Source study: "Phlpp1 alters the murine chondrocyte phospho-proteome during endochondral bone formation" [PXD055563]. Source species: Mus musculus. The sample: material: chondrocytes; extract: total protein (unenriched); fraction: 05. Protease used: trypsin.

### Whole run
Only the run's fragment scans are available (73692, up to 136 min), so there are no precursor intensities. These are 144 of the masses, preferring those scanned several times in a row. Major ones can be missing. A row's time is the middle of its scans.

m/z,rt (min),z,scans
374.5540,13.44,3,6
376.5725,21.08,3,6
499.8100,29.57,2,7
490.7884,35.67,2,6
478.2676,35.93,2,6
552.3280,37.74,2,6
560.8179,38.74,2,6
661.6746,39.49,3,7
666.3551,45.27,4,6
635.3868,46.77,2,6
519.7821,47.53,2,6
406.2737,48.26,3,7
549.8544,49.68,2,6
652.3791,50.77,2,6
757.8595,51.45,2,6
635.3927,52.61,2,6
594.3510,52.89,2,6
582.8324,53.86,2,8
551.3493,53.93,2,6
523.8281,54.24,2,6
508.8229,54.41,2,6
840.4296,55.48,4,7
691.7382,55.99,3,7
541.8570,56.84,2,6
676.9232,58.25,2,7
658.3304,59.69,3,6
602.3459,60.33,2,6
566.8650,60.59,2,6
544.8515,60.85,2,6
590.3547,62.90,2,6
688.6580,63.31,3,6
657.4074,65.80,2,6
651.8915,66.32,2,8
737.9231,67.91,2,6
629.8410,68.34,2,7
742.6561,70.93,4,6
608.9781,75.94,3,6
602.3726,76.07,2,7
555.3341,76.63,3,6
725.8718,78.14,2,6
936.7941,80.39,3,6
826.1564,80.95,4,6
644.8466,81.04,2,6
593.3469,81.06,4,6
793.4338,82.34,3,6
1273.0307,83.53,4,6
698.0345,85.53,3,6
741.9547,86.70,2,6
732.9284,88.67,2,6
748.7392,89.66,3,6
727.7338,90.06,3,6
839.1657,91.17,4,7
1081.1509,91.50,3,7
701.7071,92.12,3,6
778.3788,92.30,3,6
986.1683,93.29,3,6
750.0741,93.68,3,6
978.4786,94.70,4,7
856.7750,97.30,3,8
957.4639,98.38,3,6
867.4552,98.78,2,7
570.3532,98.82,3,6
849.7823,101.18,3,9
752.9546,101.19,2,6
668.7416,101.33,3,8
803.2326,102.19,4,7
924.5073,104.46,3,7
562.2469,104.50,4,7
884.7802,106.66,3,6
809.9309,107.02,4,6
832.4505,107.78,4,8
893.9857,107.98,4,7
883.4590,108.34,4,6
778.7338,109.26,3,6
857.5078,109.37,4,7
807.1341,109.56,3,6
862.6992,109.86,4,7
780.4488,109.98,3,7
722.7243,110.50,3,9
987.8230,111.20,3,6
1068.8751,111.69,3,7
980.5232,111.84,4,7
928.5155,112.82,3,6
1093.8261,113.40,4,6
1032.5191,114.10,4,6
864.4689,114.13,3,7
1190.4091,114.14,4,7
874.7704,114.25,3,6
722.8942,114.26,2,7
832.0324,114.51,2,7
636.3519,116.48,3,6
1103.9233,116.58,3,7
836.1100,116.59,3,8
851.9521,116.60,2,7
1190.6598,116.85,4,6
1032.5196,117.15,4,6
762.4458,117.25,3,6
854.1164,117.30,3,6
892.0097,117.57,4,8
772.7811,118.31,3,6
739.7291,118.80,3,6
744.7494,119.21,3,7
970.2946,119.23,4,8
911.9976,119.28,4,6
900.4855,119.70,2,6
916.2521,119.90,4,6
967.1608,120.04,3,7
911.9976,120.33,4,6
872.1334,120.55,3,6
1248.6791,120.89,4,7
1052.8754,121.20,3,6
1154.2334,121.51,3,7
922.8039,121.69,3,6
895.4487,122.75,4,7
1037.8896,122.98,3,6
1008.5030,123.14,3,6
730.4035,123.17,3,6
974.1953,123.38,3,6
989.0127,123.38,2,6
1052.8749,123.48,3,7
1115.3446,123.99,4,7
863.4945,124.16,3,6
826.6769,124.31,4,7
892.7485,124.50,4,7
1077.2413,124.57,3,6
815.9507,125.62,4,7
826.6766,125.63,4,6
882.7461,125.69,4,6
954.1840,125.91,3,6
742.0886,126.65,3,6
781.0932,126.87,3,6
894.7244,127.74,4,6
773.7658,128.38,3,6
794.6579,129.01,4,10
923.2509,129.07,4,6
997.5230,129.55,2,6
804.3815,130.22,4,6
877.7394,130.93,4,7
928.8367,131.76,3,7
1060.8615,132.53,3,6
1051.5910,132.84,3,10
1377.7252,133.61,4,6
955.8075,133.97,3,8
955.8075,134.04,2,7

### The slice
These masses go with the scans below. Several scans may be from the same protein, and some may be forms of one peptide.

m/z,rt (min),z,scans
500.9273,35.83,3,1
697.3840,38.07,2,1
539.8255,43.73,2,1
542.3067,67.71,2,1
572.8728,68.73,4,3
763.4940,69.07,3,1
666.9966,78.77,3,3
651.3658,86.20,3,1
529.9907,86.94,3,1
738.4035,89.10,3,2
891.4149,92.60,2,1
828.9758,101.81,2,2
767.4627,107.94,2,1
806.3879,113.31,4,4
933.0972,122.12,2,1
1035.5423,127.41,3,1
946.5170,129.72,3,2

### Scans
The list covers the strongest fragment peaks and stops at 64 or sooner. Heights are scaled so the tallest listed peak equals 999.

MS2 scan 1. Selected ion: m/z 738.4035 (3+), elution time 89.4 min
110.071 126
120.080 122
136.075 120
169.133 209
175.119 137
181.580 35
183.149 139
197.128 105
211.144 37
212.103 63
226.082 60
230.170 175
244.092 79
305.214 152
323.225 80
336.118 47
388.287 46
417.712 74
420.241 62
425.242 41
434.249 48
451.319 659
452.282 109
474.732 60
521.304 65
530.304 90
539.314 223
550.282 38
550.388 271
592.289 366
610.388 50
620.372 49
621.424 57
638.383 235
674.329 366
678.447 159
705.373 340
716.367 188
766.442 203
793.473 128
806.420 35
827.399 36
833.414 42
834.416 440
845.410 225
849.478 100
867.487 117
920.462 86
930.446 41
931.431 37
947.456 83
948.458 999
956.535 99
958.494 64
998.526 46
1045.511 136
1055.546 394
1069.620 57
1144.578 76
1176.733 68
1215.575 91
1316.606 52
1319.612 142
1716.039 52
Peak assignments: 451.319 [y1+ +K(+304.21)], 550.388 [y2+ +V], 621.424 [y3+ +A], 678.447 [y4+ +G], 793.473 [y5+ +N(+0.98)], 956.535 [y6+ +Y], 1069.620 [y7+ +L], 420.241 [b1+ +(+304.21)-D], 592.289 [b3+ +GD], 705.373 [b4+ +L], 834.416 [b5+ +E], 948.458 [b6+ +N], 1045.511 [b7+ +P], 1144.578 [b8+ +V], 930.446 [b6-H2O+], 931.431 [b6-NH3+], 806.420 [a5+], 920.462 [a6+], 169.133 [int PV-CO], 197.128 [int PV], 212.103 [int NP], 226.082 [int EN-H2O], 244.092 [int EN], 336.118 [int YN(+0.98)G], 136.075 [Imm-Y], 305.214 [cleaved tag]
Best match: (+304.21)-DGDLENPVLYN(+0.98)GAVK(+304.21)
Confidence: very high, 99%
From: Endoplasmic reticulum resident protein 29 (Erp29, P57759)

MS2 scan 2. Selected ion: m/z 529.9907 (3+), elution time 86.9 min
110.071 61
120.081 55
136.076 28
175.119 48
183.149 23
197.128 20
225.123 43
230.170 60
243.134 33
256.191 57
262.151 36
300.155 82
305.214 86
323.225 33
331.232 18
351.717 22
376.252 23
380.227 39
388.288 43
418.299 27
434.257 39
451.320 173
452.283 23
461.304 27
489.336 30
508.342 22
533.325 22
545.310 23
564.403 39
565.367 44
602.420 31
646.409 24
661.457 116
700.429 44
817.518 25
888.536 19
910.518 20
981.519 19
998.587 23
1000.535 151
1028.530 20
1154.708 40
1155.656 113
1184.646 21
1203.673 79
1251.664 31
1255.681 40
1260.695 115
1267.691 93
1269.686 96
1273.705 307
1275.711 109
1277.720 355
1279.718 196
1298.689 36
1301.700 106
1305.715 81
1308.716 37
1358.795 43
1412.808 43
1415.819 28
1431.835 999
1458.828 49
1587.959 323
Peak assignments: 451.320 [y1+ +K(+304.21)], 1154.708 [y7+], 434.257 [b1+ +(+304.21)-E], 533.325 [b2+ +V], 646.409 [b3+ +L], 910.518 [b5+ +LE(+21.98)], 1587.959 [parent+], 305.214 [cleaved tag]
Best match: (+304.21)-EVLLEVQK(+304.21) plus a sodium ion in place of a proton (+21.982 Da), site not determined
Confidence: low, 40%
From: Protein kinase C and casein kinase substrate in neurons protein 2 (Pacsin2, Q9WVE8), if the peptide is right

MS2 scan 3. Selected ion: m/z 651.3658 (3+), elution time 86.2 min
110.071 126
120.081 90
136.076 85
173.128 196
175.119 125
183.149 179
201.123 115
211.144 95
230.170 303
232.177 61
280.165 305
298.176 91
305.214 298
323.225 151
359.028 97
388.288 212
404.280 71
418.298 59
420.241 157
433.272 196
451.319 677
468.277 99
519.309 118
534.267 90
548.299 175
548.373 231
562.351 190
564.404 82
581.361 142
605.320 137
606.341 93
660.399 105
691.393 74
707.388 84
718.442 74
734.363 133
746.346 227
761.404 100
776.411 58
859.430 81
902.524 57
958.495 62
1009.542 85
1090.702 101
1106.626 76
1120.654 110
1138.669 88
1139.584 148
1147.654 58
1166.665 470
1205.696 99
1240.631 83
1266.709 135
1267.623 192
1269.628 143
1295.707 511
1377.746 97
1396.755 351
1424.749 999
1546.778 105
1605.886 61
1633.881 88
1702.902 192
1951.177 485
Peak assignments: 433.272 [b1+ +(+304.21)-Q], 548.299 [b2+ +D], 605.320 [b3+ +G], 734.363 [b4+ +E], 1166.665 [b5+ +K(+304.21)], 1295.707 [b6+ +E], 1424.749 [b7+ +E], 761.404 [b8++ +P], 1138.669 [a5+], 1396.755 [a7+], 280.165 [int PLS-H2O], 298.176 [int PLS], 691.393 [int EK(+304.21)E], 305.214 [cleaved tag]
Best match: (+304.21)-QDGEK(+304.21)EEPLSIV
Confidence: very high, 99%
From: High mobility group nucleosome-binding domain-containing protein 5 (Hmgn5, Q9JL35)

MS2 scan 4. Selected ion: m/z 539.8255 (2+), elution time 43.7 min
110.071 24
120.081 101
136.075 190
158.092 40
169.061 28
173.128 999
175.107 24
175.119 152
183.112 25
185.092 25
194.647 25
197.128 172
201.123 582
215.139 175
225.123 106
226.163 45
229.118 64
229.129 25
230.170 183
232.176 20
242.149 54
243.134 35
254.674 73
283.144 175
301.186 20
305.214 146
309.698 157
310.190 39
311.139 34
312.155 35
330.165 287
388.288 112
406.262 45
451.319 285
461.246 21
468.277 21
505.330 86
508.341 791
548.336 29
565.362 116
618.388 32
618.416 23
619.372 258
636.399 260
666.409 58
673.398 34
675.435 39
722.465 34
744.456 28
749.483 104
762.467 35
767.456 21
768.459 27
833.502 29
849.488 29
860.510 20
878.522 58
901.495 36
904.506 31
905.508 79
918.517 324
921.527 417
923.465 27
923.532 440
Peak assignments: 451.319 [y1+ +K(+304.21)], 508.341 [y2+ +G], 636.399 [y3+ +Q], 749.483 [y4+ +L], 878.522 [y5+ +E], 201.123 [b2+ +TV], 330.165 [b3+ +E], 618.388 [y3-H2O+], 619.372 [y3-NH3+], 860.510 [y5-H2O+], 183.112 [b2-H2O+], 312.155 [b3-H2O+], 173.128 [a2+], 215.139 [int EL-CO], 225.123 [int EL-H2O], 229.118 [int VE], 242.149 [int LQ], 243.134 [int EL], 305.214 [cleaved tag]
Best match: TVELQGK(+304.21)
Confidence: very high, 99%
From: Ras-related protein Rab-10 (Rab10, P61027)

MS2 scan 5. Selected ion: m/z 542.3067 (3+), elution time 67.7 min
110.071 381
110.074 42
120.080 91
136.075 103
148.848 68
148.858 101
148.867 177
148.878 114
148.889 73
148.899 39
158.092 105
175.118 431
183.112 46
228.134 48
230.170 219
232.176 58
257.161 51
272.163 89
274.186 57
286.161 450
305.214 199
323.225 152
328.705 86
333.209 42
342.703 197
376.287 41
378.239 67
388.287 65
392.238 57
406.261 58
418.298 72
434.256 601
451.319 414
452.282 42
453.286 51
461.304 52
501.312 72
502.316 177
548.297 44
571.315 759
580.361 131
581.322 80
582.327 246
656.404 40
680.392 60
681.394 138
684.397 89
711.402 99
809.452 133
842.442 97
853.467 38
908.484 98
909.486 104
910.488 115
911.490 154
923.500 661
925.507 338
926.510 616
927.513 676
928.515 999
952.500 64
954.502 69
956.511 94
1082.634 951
Peak assignments: 451.319 [y1+ +K(+304.21)], 580.361 [y2+ +E], 711.402 [y3+ +M], 842.442 [y4+ +M], 434.256 [b1+ +(+304.21)-E], 571.315 [b2+ +H], 286.161 [b2++], 684.397 [b3+ +L], 342.703 [b3++], 392.238 [b4++ +V], 923.500 [y5-H2O+], 406.261 [a1+], 656.404 [a3+], 110.071 [Imm-H], 305.214 [cleaved tag]
Best match: (+304.21)-EHLVMMEK(+304.21)
Confidence: very high, 99%
From: Dual specificity protein kinase CLK3 (Clk3, O35492)

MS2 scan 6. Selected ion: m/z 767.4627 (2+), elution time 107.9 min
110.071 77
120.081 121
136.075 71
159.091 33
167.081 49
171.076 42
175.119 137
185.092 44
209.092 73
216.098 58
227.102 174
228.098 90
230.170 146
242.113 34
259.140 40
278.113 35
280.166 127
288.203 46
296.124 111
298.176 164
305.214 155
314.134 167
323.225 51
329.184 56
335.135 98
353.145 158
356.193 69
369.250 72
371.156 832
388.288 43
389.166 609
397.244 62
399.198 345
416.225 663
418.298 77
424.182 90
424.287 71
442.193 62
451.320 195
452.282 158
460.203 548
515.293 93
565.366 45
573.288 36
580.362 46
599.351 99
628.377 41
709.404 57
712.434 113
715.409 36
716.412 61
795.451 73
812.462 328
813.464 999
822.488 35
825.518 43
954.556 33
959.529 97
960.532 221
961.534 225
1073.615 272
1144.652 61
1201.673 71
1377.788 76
Peak assignments: 451.320 [y1+ +K(+304.21)], 580.362 [y2+ +E], 709.404 [y3+ +E], 822.488 [y4+ +I], 452.282 [b1+ +(+304.21)-F], 599.351 [b2+ +F], 712.434 [b3+ +L], 825.518 [b4+ +I], 954.556 [b5+ +E], 424.287 [a1+], 120.081 [Imm-F], 305.214 [cleaved tag]
Best match: (+304.21)-FFLIEEK(+304.21)
Confidence: high, 90%
From: Transformation/transcription domain-associated protein (Trrap, A0A1D5RLL4)

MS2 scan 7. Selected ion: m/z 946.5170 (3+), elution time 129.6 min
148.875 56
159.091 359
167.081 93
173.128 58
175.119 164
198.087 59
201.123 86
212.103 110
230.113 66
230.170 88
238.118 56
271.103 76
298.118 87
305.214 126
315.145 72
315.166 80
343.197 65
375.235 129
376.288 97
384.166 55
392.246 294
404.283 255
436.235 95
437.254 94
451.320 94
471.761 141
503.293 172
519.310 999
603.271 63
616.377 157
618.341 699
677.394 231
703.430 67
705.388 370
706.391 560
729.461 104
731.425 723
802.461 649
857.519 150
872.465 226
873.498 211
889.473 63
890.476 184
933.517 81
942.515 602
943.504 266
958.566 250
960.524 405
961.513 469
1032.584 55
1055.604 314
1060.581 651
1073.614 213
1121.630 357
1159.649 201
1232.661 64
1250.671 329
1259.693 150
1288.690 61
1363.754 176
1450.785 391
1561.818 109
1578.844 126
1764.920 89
Peak assignments: 175.119 [y1+ +R], 375.235 [y3+ +TV], 503.293 [y4+ +Q], 616.377 [y5+ +L], 729.461 [y6+ +I], 857.519 [y7+ +Q], 958.566 [y8+ +T], 1121.630 [y9+ +Y], 1250.671 [y10+ +E], 1363.754 [y11+ +L], 1450.785 [y12+ +S], 1578.844 [y13+ +Q], 1764.920 [y14+ +W], 392.246 [b1+ +(+304.21)-S], 618.341 [b3+ +PE], 731.425 [b4+ +I], 802.461 [b5+ +A], 873.498 [b6+ +A], 960.524 [b7+ +S], 1073.614 [b8+ +L], 1259.693 [b9+ +W], 1232.661 [y10-H2O+], 1561.818 [y13-NH3+], 942.515 [b7-H2O+], 1055.604 [b8-H2O+], 703.430 [a4+], 173.128 [int SL-CO], 201.123 [int SL], 212.103 [int TQ-H2O], 230.113 [int TQ], 315.145 [int WQ], 343.197 [int TQI], 159.091 [Imm-W], 305.214 [cleaved tag]
Best match: (+304.21)-SPEIAASLWQSLEYTQILQTVR
Confidence: very high, 99%
From: MKIAA0225 protein (Nup205, Q6ZQG1)

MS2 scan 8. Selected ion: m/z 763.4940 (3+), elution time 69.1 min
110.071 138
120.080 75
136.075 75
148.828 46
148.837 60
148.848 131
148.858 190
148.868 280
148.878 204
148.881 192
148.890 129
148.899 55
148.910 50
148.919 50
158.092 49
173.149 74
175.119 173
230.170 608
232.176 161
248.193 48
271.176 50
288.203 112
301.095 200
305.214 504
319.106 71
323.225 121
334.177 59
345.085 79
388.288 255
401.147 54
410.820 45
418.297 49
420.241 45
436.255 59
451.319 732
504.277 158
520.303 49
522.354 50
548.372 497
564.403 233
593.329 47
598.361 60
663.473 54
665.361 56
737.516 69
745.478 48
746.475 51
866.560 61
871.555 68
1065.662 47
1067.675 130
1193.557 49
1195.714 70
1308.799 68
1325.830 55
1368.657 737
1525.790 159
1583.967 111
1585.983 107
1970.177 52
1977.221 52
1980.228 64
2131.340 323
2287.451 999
Peak assignments: 451.319 [y1+ +K(+304.21)], 548.372 [y2+ +P], 737.516 [b1+ +(+304.21)-K(+304.21)], 866.560 [b2+ +E], 1195.714 [b5+ +LSE], 598.361 [b5++], 1308.799 [b6+ +L], 305.214 [cleaved tag]
Best match: (+304.21)-K(+304.21)ELSELK(+304.21)PK(+304.21)
Confidence: very high, 99%
From: Cysteine and histidine-rich domain-containing protein 1 (Chordc1, Q9D1P4)

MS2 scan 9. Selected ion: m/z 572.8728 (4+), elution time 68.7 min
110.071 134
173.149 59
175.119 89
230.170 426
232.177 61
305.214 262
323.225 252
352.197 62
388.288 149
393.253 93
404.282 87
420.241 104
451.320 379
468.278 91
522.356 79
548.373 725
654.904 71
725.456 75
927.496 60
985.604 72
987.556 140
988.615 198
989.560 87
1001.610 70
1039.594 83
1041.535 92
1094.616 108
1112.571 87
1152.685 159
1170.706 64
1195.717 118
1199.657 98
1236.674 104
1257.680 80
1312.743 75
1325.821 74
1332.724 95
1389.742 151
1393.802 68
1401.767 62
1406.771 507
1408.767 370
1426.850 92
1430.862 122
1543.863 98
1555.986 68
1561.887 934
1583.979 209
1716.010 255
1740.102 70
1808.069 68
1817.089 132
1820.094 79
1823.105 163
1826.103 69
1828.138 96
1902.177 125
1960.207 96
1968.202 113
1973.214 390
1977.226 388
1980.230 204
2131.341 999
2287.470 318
Same neutral mass as scan 8, in a different charge state and at about the same time. The peaks in common include scan 8's b5+, y1+ and y2+.
Peak assignments: 451.320 [y1+ +K(+304.21)], 548.373 [y2+ +P], 1195.717 [b5+], 654.904 [b6++ +L], 305.214 [cleaved tag]
Best match: (+304.21)-K(+304.21)ELSELK(+304.21)PK(+304.21)
Confidence: high, 90%
From: Cysteine and histidine-rich domain-containing protein 1 (Chordc1, Q9D1P4)

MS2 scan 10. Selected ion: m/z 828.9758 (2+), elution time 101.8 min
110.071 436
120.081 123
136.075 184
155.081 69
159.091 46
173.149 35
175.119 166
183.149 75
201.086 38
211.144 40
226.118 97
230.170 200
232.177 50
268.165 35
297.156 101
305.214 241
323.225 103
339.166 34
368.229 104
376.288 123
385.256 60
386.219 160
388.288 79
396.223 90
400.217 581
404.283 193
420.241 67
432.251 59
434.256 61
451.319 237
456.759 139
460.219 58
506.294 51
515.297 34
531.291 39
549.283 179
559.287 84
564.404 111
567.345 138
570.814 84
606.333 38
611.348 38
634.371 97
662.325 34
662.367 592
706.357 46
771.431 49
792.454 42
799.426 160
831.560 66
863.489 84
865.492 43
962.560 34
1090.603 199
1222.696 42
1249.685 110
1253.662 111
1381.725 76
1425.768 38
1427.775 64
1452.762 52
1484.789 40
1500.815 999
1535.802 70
Peak assignments: 175.119 [y1+ +R], 385.256 [y3+ +PI], 865.492 [y7+], 1090.603 [y9+ +PQ], 1253.662 [y10+ +Y], 404.283 [b1+ +(+304.21)-V], 567.345 [b2+ +Y], 792.454 [b4+ +PQ], 863.489 [b5+ +A], 962.560 [b6+ +V], 368.229 [y3-NH3+], 515.297 [y4-NH3+], 376.288 [a1+], 297.156 [int PQA], 396.223 [int PQAV], 460.219 [int YPQA], 559.287 [int PQAVY], 706.357 [int PQAVYF], 120.081 [Imm-F], 136.075 [Imm-Y], 305.214 [cleaved tag]
Best match: (+304.21)-VYPQAVYFPIR
Confidence: very high, 99%
From: Transformation/transcription domain-associated protein (Trrap, A0A1D5RLL4)

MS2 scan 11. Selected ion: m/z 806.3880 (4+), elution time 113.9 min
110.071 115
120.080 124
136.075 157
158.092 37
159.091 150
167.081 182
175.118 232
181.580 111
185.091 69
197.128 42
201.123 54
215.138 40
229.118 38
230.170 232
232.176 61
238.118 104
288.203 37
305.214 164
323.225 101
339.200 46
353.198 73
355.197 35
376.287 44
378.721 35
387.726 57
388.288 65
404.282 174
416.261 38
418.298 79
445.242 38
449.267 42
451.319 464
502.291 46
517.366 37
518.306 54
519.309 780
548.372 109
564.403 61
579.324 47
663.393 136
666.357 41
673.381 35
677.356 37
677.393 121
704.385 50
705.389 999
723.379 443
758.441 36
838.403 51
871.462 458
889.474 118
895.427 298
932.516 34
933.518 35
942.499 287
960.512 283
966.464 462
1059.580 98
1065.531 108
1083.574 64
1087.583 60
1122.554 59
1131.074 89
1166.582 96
Peak assignments: none made
Best match: unidentified

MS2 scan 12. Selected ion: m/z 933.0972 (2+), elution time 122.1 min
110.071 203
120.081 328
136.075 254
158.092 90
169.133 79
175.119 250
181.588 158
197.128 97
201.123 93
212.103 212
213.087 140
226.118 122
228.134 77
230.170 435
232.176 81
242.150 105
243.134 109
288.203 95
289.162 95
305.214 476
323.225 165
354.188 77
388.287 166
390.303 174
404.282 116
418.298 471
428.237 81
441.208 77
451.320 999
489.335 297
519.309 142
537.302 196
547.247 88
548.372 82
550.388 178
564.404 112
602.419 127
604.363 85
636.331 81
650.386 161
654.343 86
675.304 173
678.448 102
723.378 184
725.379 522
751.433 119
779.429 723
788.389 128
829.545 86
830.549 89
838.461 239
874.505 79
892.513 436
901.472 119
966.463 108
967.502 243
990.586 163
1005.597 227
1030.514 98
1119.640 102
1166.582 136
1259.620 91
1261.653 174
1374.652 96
Peak assignments: none made
Best match: unassigned

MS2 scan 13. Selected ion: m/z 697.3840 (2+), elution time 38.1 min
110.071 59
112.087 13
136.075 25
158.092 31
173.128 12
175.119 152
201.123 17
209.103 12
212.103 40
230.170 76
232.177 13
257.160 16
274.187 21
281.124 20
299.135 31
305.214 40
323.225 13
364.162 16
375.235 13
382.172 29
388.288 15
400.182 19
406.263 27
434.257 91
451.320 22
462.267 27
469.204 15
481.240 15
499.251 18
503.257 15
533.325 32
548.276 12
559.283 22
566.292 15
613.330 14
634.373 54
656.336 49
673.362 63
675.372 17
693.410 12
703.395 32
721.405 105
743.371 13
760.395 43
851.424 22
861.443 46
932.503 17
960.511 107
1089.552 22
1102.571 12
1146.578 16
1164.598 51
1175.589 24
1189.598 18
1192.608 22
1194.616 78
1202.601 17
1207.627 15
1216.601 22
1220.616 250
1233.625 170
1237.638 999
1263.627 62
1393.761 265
Peak assignments: 175.119 [y1+ +R], 274.187 [y2+ +V], 375.235 [y3+ +T], 462.267 [y4+ +S], 673.362 [y6+ +PN], 760.395 [y7+ +S], 861.443 [y8+ +T], 960.511 [y9+ +V], 434.257 [b1+ +(+304.21)-E], 533.325 [b2+ +V], 634.373 [b3+ +T], 721.405 [b4+ +S], 932.503 [b6+ +PN], 158.092 [y1-NH3+], 257.160 [y2-NH3+], 559.283 [y5-NH3+], 656.336 [y6-NH3+], 743.371 [y7-NH3+], 703.395 [b4-H2O+], 1102.571 [b8-H2O+], 406.263 [a1+], 693.410 [a4+], 1393.761 [parent+], 281.124 [int SPN-H2O], 299.135 [int SPN], 400.182 [int TSPN], 499.251 [int PNSTV], 112.087 [Imm-R-NH3], 305.214 [cleaved tag]
Best match: (+304.21)-EVTSPNSTVR
Confidence: very high, 99%
From: Transformation/transcription domain-associated protein (Trrap, A0A1D5RLL4)

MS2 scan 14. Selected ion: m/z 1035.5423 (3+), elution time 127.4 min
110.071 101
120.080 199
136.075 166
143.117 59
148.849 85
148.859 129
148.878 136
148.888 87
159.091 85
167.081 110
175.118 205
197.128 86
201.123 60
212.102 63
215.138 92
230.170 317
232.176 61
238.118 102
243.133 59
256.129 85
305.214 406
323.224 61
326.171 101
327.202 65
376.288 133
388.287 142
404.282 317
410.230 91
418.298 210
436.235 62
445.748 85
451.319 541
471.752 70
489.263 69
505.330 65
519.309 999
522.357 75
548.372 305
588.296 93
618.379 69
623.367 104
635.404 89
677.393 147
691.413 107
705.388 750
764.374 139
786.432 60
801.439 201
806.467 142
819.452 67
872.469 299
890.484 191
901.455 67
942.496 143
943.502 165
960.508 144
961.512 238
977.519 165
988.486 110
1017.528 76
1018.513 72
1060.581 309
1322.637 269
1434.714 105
Peak assignments: 451.319 [y1+ +K(+304.21)], 623.367 [y3+ +GD], 786.432 [y4+ +Y], 901.455 [y5+ +D], 988.486 [y6+ +S], 418.298 [b1+ +(+304.21)-L], 618.379 [b3+ +AE], 819.452 [b5+ +NS], 890.484 [b6+ +A], 977.519 [b7+ +S], 1322.637 [b10+ +SEE], 801.439 [b5-H2O+], 136.075 [Imm-Y], 305.214 [cleaved tag]
Best match: (+304.21)-LAENSASSEELLVAEVGISDYGDK(+304.21)
Confidence: high, 90%
From: Endoplasmic reticulum resident protein 29 (Erp29, P57759)

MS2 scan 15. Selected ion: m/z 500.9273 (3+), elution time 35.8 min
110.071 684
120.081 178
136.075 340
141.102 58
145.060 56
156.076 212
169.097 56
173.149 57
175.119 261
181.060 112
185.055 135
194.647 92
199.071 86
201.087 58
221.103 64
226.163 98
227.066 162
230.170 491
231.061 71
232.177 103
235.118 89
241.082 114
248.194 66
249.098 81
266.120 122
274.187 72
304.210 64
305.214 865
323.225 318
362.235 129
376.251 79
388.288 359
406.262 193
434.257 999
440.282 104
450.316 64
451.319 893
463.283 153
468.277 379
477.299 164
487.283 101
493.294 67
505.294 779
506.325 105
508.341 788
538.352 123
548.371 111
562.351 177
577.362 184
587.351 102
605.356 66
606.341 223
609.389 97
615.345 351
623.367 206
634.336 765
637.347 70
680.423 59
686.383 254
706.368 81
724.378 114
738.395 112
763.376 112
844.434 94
Peak assignments: 451.319 [y1+ +K(+304.21)], 226.163 [y1++], 508.341 [y2+ +G], 623.367 [y3+ +D], 738.395 [y4+ +D], 434.257 [b1+ +(+304.21)-E], 505.294 [b2+ +A], 634.336 [b3+ +E], 763.376 [b4+ +E], 605.356 [y3-H2O+], 487.283 [b2-H2O+], 406.262 [a1+], 477.299 [a2+], 606.341 [a3+], 305.214 [cleaved tag]
Best match: (+304.21)-EAEEDDGK(+304.21)
Confidence: very high, 99%
From: High mobility group nucleosome-binding domain-containing protein 5 (Hmgn5, Q9JL35)

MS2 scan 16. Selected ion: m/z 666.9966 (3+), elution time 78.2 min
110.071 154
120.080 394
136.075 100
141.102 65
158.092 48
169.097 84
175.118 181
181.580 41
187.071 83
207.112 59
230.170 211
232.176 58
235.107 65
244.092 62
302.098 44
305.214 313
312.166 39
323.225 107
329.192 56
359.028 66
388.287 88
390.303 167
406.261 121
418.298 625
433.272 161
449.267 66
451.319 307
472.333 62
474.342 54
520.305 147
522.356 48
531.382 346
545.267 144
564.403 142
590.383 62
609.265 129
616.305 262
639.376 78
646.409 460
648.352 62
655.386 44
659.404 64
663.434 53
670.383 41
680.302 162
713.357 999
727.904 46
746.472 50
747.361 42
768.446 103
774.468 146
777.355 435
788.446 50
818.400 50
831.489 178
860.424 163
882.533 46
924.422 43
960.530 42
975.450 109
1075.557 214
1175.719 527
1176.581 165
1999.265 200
Peak assignments: 175.118 [y1+ +R], 609.265 [y5+], 680.302 [y6+ +A], 777.355 [y7+ +P], 924.422 [y8+ +F], 418.298 [b1+ +(+304.21)-I], 531.382 [b2+ +L], 646.409 [b3+ +D], 774.468 [b4+ +Q], 831.489 [b5+ +G], 960.530 [b6+ +E], 1075.557 [b7+ +D], 158.092 [y1-NH3+], 329.192 [y3-CH4SO+], 545.267 [y5-CH4SO+], 616.305 [y6-CH4SO+], 713.357 [y7-CH4SO+], 860.424 [y8-CH4SO+], 975.450 [y9-CH4SO+], 390.303 [a1+], 746.472 [a4+], 302.098 [int GED], 120.080 [Imm-F], 305.214 [cleaved tag]
Best match: (+304.21)-ILDQGEDFPASEM(+15.99)AR
Confidence: very high, 99%
From: Endoplasmic reticulum resident protein 29 (Erp29, P57759)

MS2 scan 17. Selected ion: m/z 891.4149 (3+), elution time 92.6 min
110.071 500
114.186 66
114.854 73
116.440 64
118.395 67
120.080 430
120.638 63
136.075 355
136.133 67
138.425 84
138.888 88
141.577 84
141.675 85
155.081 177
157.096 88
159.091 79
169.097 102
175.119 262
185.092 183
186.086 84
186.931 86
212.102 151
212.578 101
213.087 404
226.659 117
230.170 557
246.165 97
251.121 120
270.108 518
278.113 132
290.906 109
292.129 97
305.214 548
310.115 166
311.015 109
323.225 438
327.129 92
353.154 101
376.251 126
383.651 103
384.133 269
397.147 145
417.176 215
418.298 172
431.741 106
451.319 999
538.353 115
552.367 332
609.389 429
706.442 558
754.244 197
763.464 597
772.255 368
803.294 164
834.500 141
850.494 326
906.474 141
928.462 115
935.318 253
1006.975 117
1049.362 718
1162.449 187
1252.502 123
Peak assignments: none made
Best match: not identified

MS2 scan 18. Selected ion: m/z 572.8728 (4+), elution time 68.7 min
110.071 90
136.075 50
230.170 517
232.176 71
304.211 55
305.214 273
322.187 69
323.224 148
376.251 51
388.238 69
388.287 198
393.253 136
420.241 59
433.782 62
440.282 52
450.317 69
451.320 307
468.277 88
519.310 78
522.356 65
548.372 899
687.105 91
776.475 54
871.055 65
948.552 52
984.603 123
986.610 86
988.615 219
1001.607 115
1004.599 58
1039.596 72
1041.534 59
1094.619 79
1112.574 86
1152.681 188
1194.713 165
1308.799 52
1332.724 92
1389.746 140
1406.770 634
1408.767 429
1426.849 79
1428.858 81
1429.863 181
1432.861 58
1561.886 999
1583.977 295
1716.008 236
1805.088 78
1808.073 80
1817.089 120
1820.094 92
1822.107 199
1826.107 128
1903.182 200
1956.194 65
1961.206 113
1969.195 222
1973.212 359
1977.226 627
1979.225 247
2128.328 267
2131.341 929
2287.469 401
The same neutral mass as scan 8, at another charge and at about the same time. The peaks in common include that scan's b6+, y1+ and y2+.
Peak assignments: 451.320 [y1+ +K(+304.21)], 548.372 [y2+ +P], 776.475 [y8++], 433.782 [b2++ +(+304.21)-K(+304.21)E], 1308.799 [b6+], 871.055 [b7++ +K(+304.21)], 305.214 [cleaved tag]
Best match: (+304.21)-K(+304.21)ELSELK(+304.21)PK(+304.21)
Confidence: high, 90%
From: Cysteine and histidine-rich domain-containing protein 1 (Chordc1, Q9D1P4)

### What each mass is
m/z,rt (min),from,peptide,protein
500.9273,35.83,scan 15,(+304.21)-EAEEDDGK(+304.21),Hmgn5
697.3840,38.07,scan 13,(+304.21)-EVTSPNSTVR,Trrap
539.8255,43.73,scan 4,TVELQGK(+304.21),Rab10
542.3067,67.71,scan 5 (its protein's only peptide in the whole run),(+304.21)-EHLVMMEK(+304.21),Clk3 (rests on one peptide)
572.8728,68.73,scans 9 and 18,(+304.21)-K(+304.21)ELSELK(+304.21)PK(+304.21),Chordc1
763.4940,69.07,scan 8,(+304.21)-K(+304.21)ELSELK(+304.21)PK(+304.21),Chordc1
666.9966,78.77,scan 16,(+304.21)-ILDQGEDFPASEM(+15.99)AR,Erp29
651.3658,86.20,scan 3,(+304.21)-QDGEK(+304.21)EEPLSIV,Hmgn5
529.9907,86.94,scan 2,(+304.21)-EVLLEVQK(+304.21) with a sodium ion in place of a proton (+21.982 Da); the site is not settled (only a guess),"Pacsin2, if the peptide is right"
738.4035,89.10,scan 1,(+304.21)-DGDLENPVLYN(+0.98)GAVK(+304.21),Erp29
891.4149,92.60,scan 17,not assigned,-
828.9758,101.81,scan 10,(+304.21)-VYPQAVYFPIR,Trrap
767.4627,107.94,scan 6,(+304.21)-FFLIEEK(+304.21),Trrap
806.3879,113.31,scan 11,not assigned,-
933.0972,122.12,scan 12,not assigned,-
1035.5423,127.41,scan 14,(+304.21)-LAENSASSEELLVAEVGISDYGDK(+304.21),Erp29
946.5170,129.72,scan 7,(+304.21)-SPEIAASLWQSLEYTQILQTVR,Nup205

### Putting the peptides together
- Scans 1, 14 and 16: 3 peptides of Endoplasmic reticulum resident protein 29 (Erp29, P57759). These scans cover residues 78-101, 125-139 and 211-225 of its 262 residues.
- Scans 3 and 15: 2 peptides of High mobility group nucleosome-binding domain-containing protein 5 (Hmgn5, Q9JL35). These scans cover residues 218-225 and 395-406 of its 406 residues.
- Scans 6, 10 and 13: 3 peptides of Transformation/transcription domain-associated protein (Trrap, A0A1D5RLL4). These scans cover residues 1249-1258, 3260-3270 and 3458-3464 of its 3859 residues.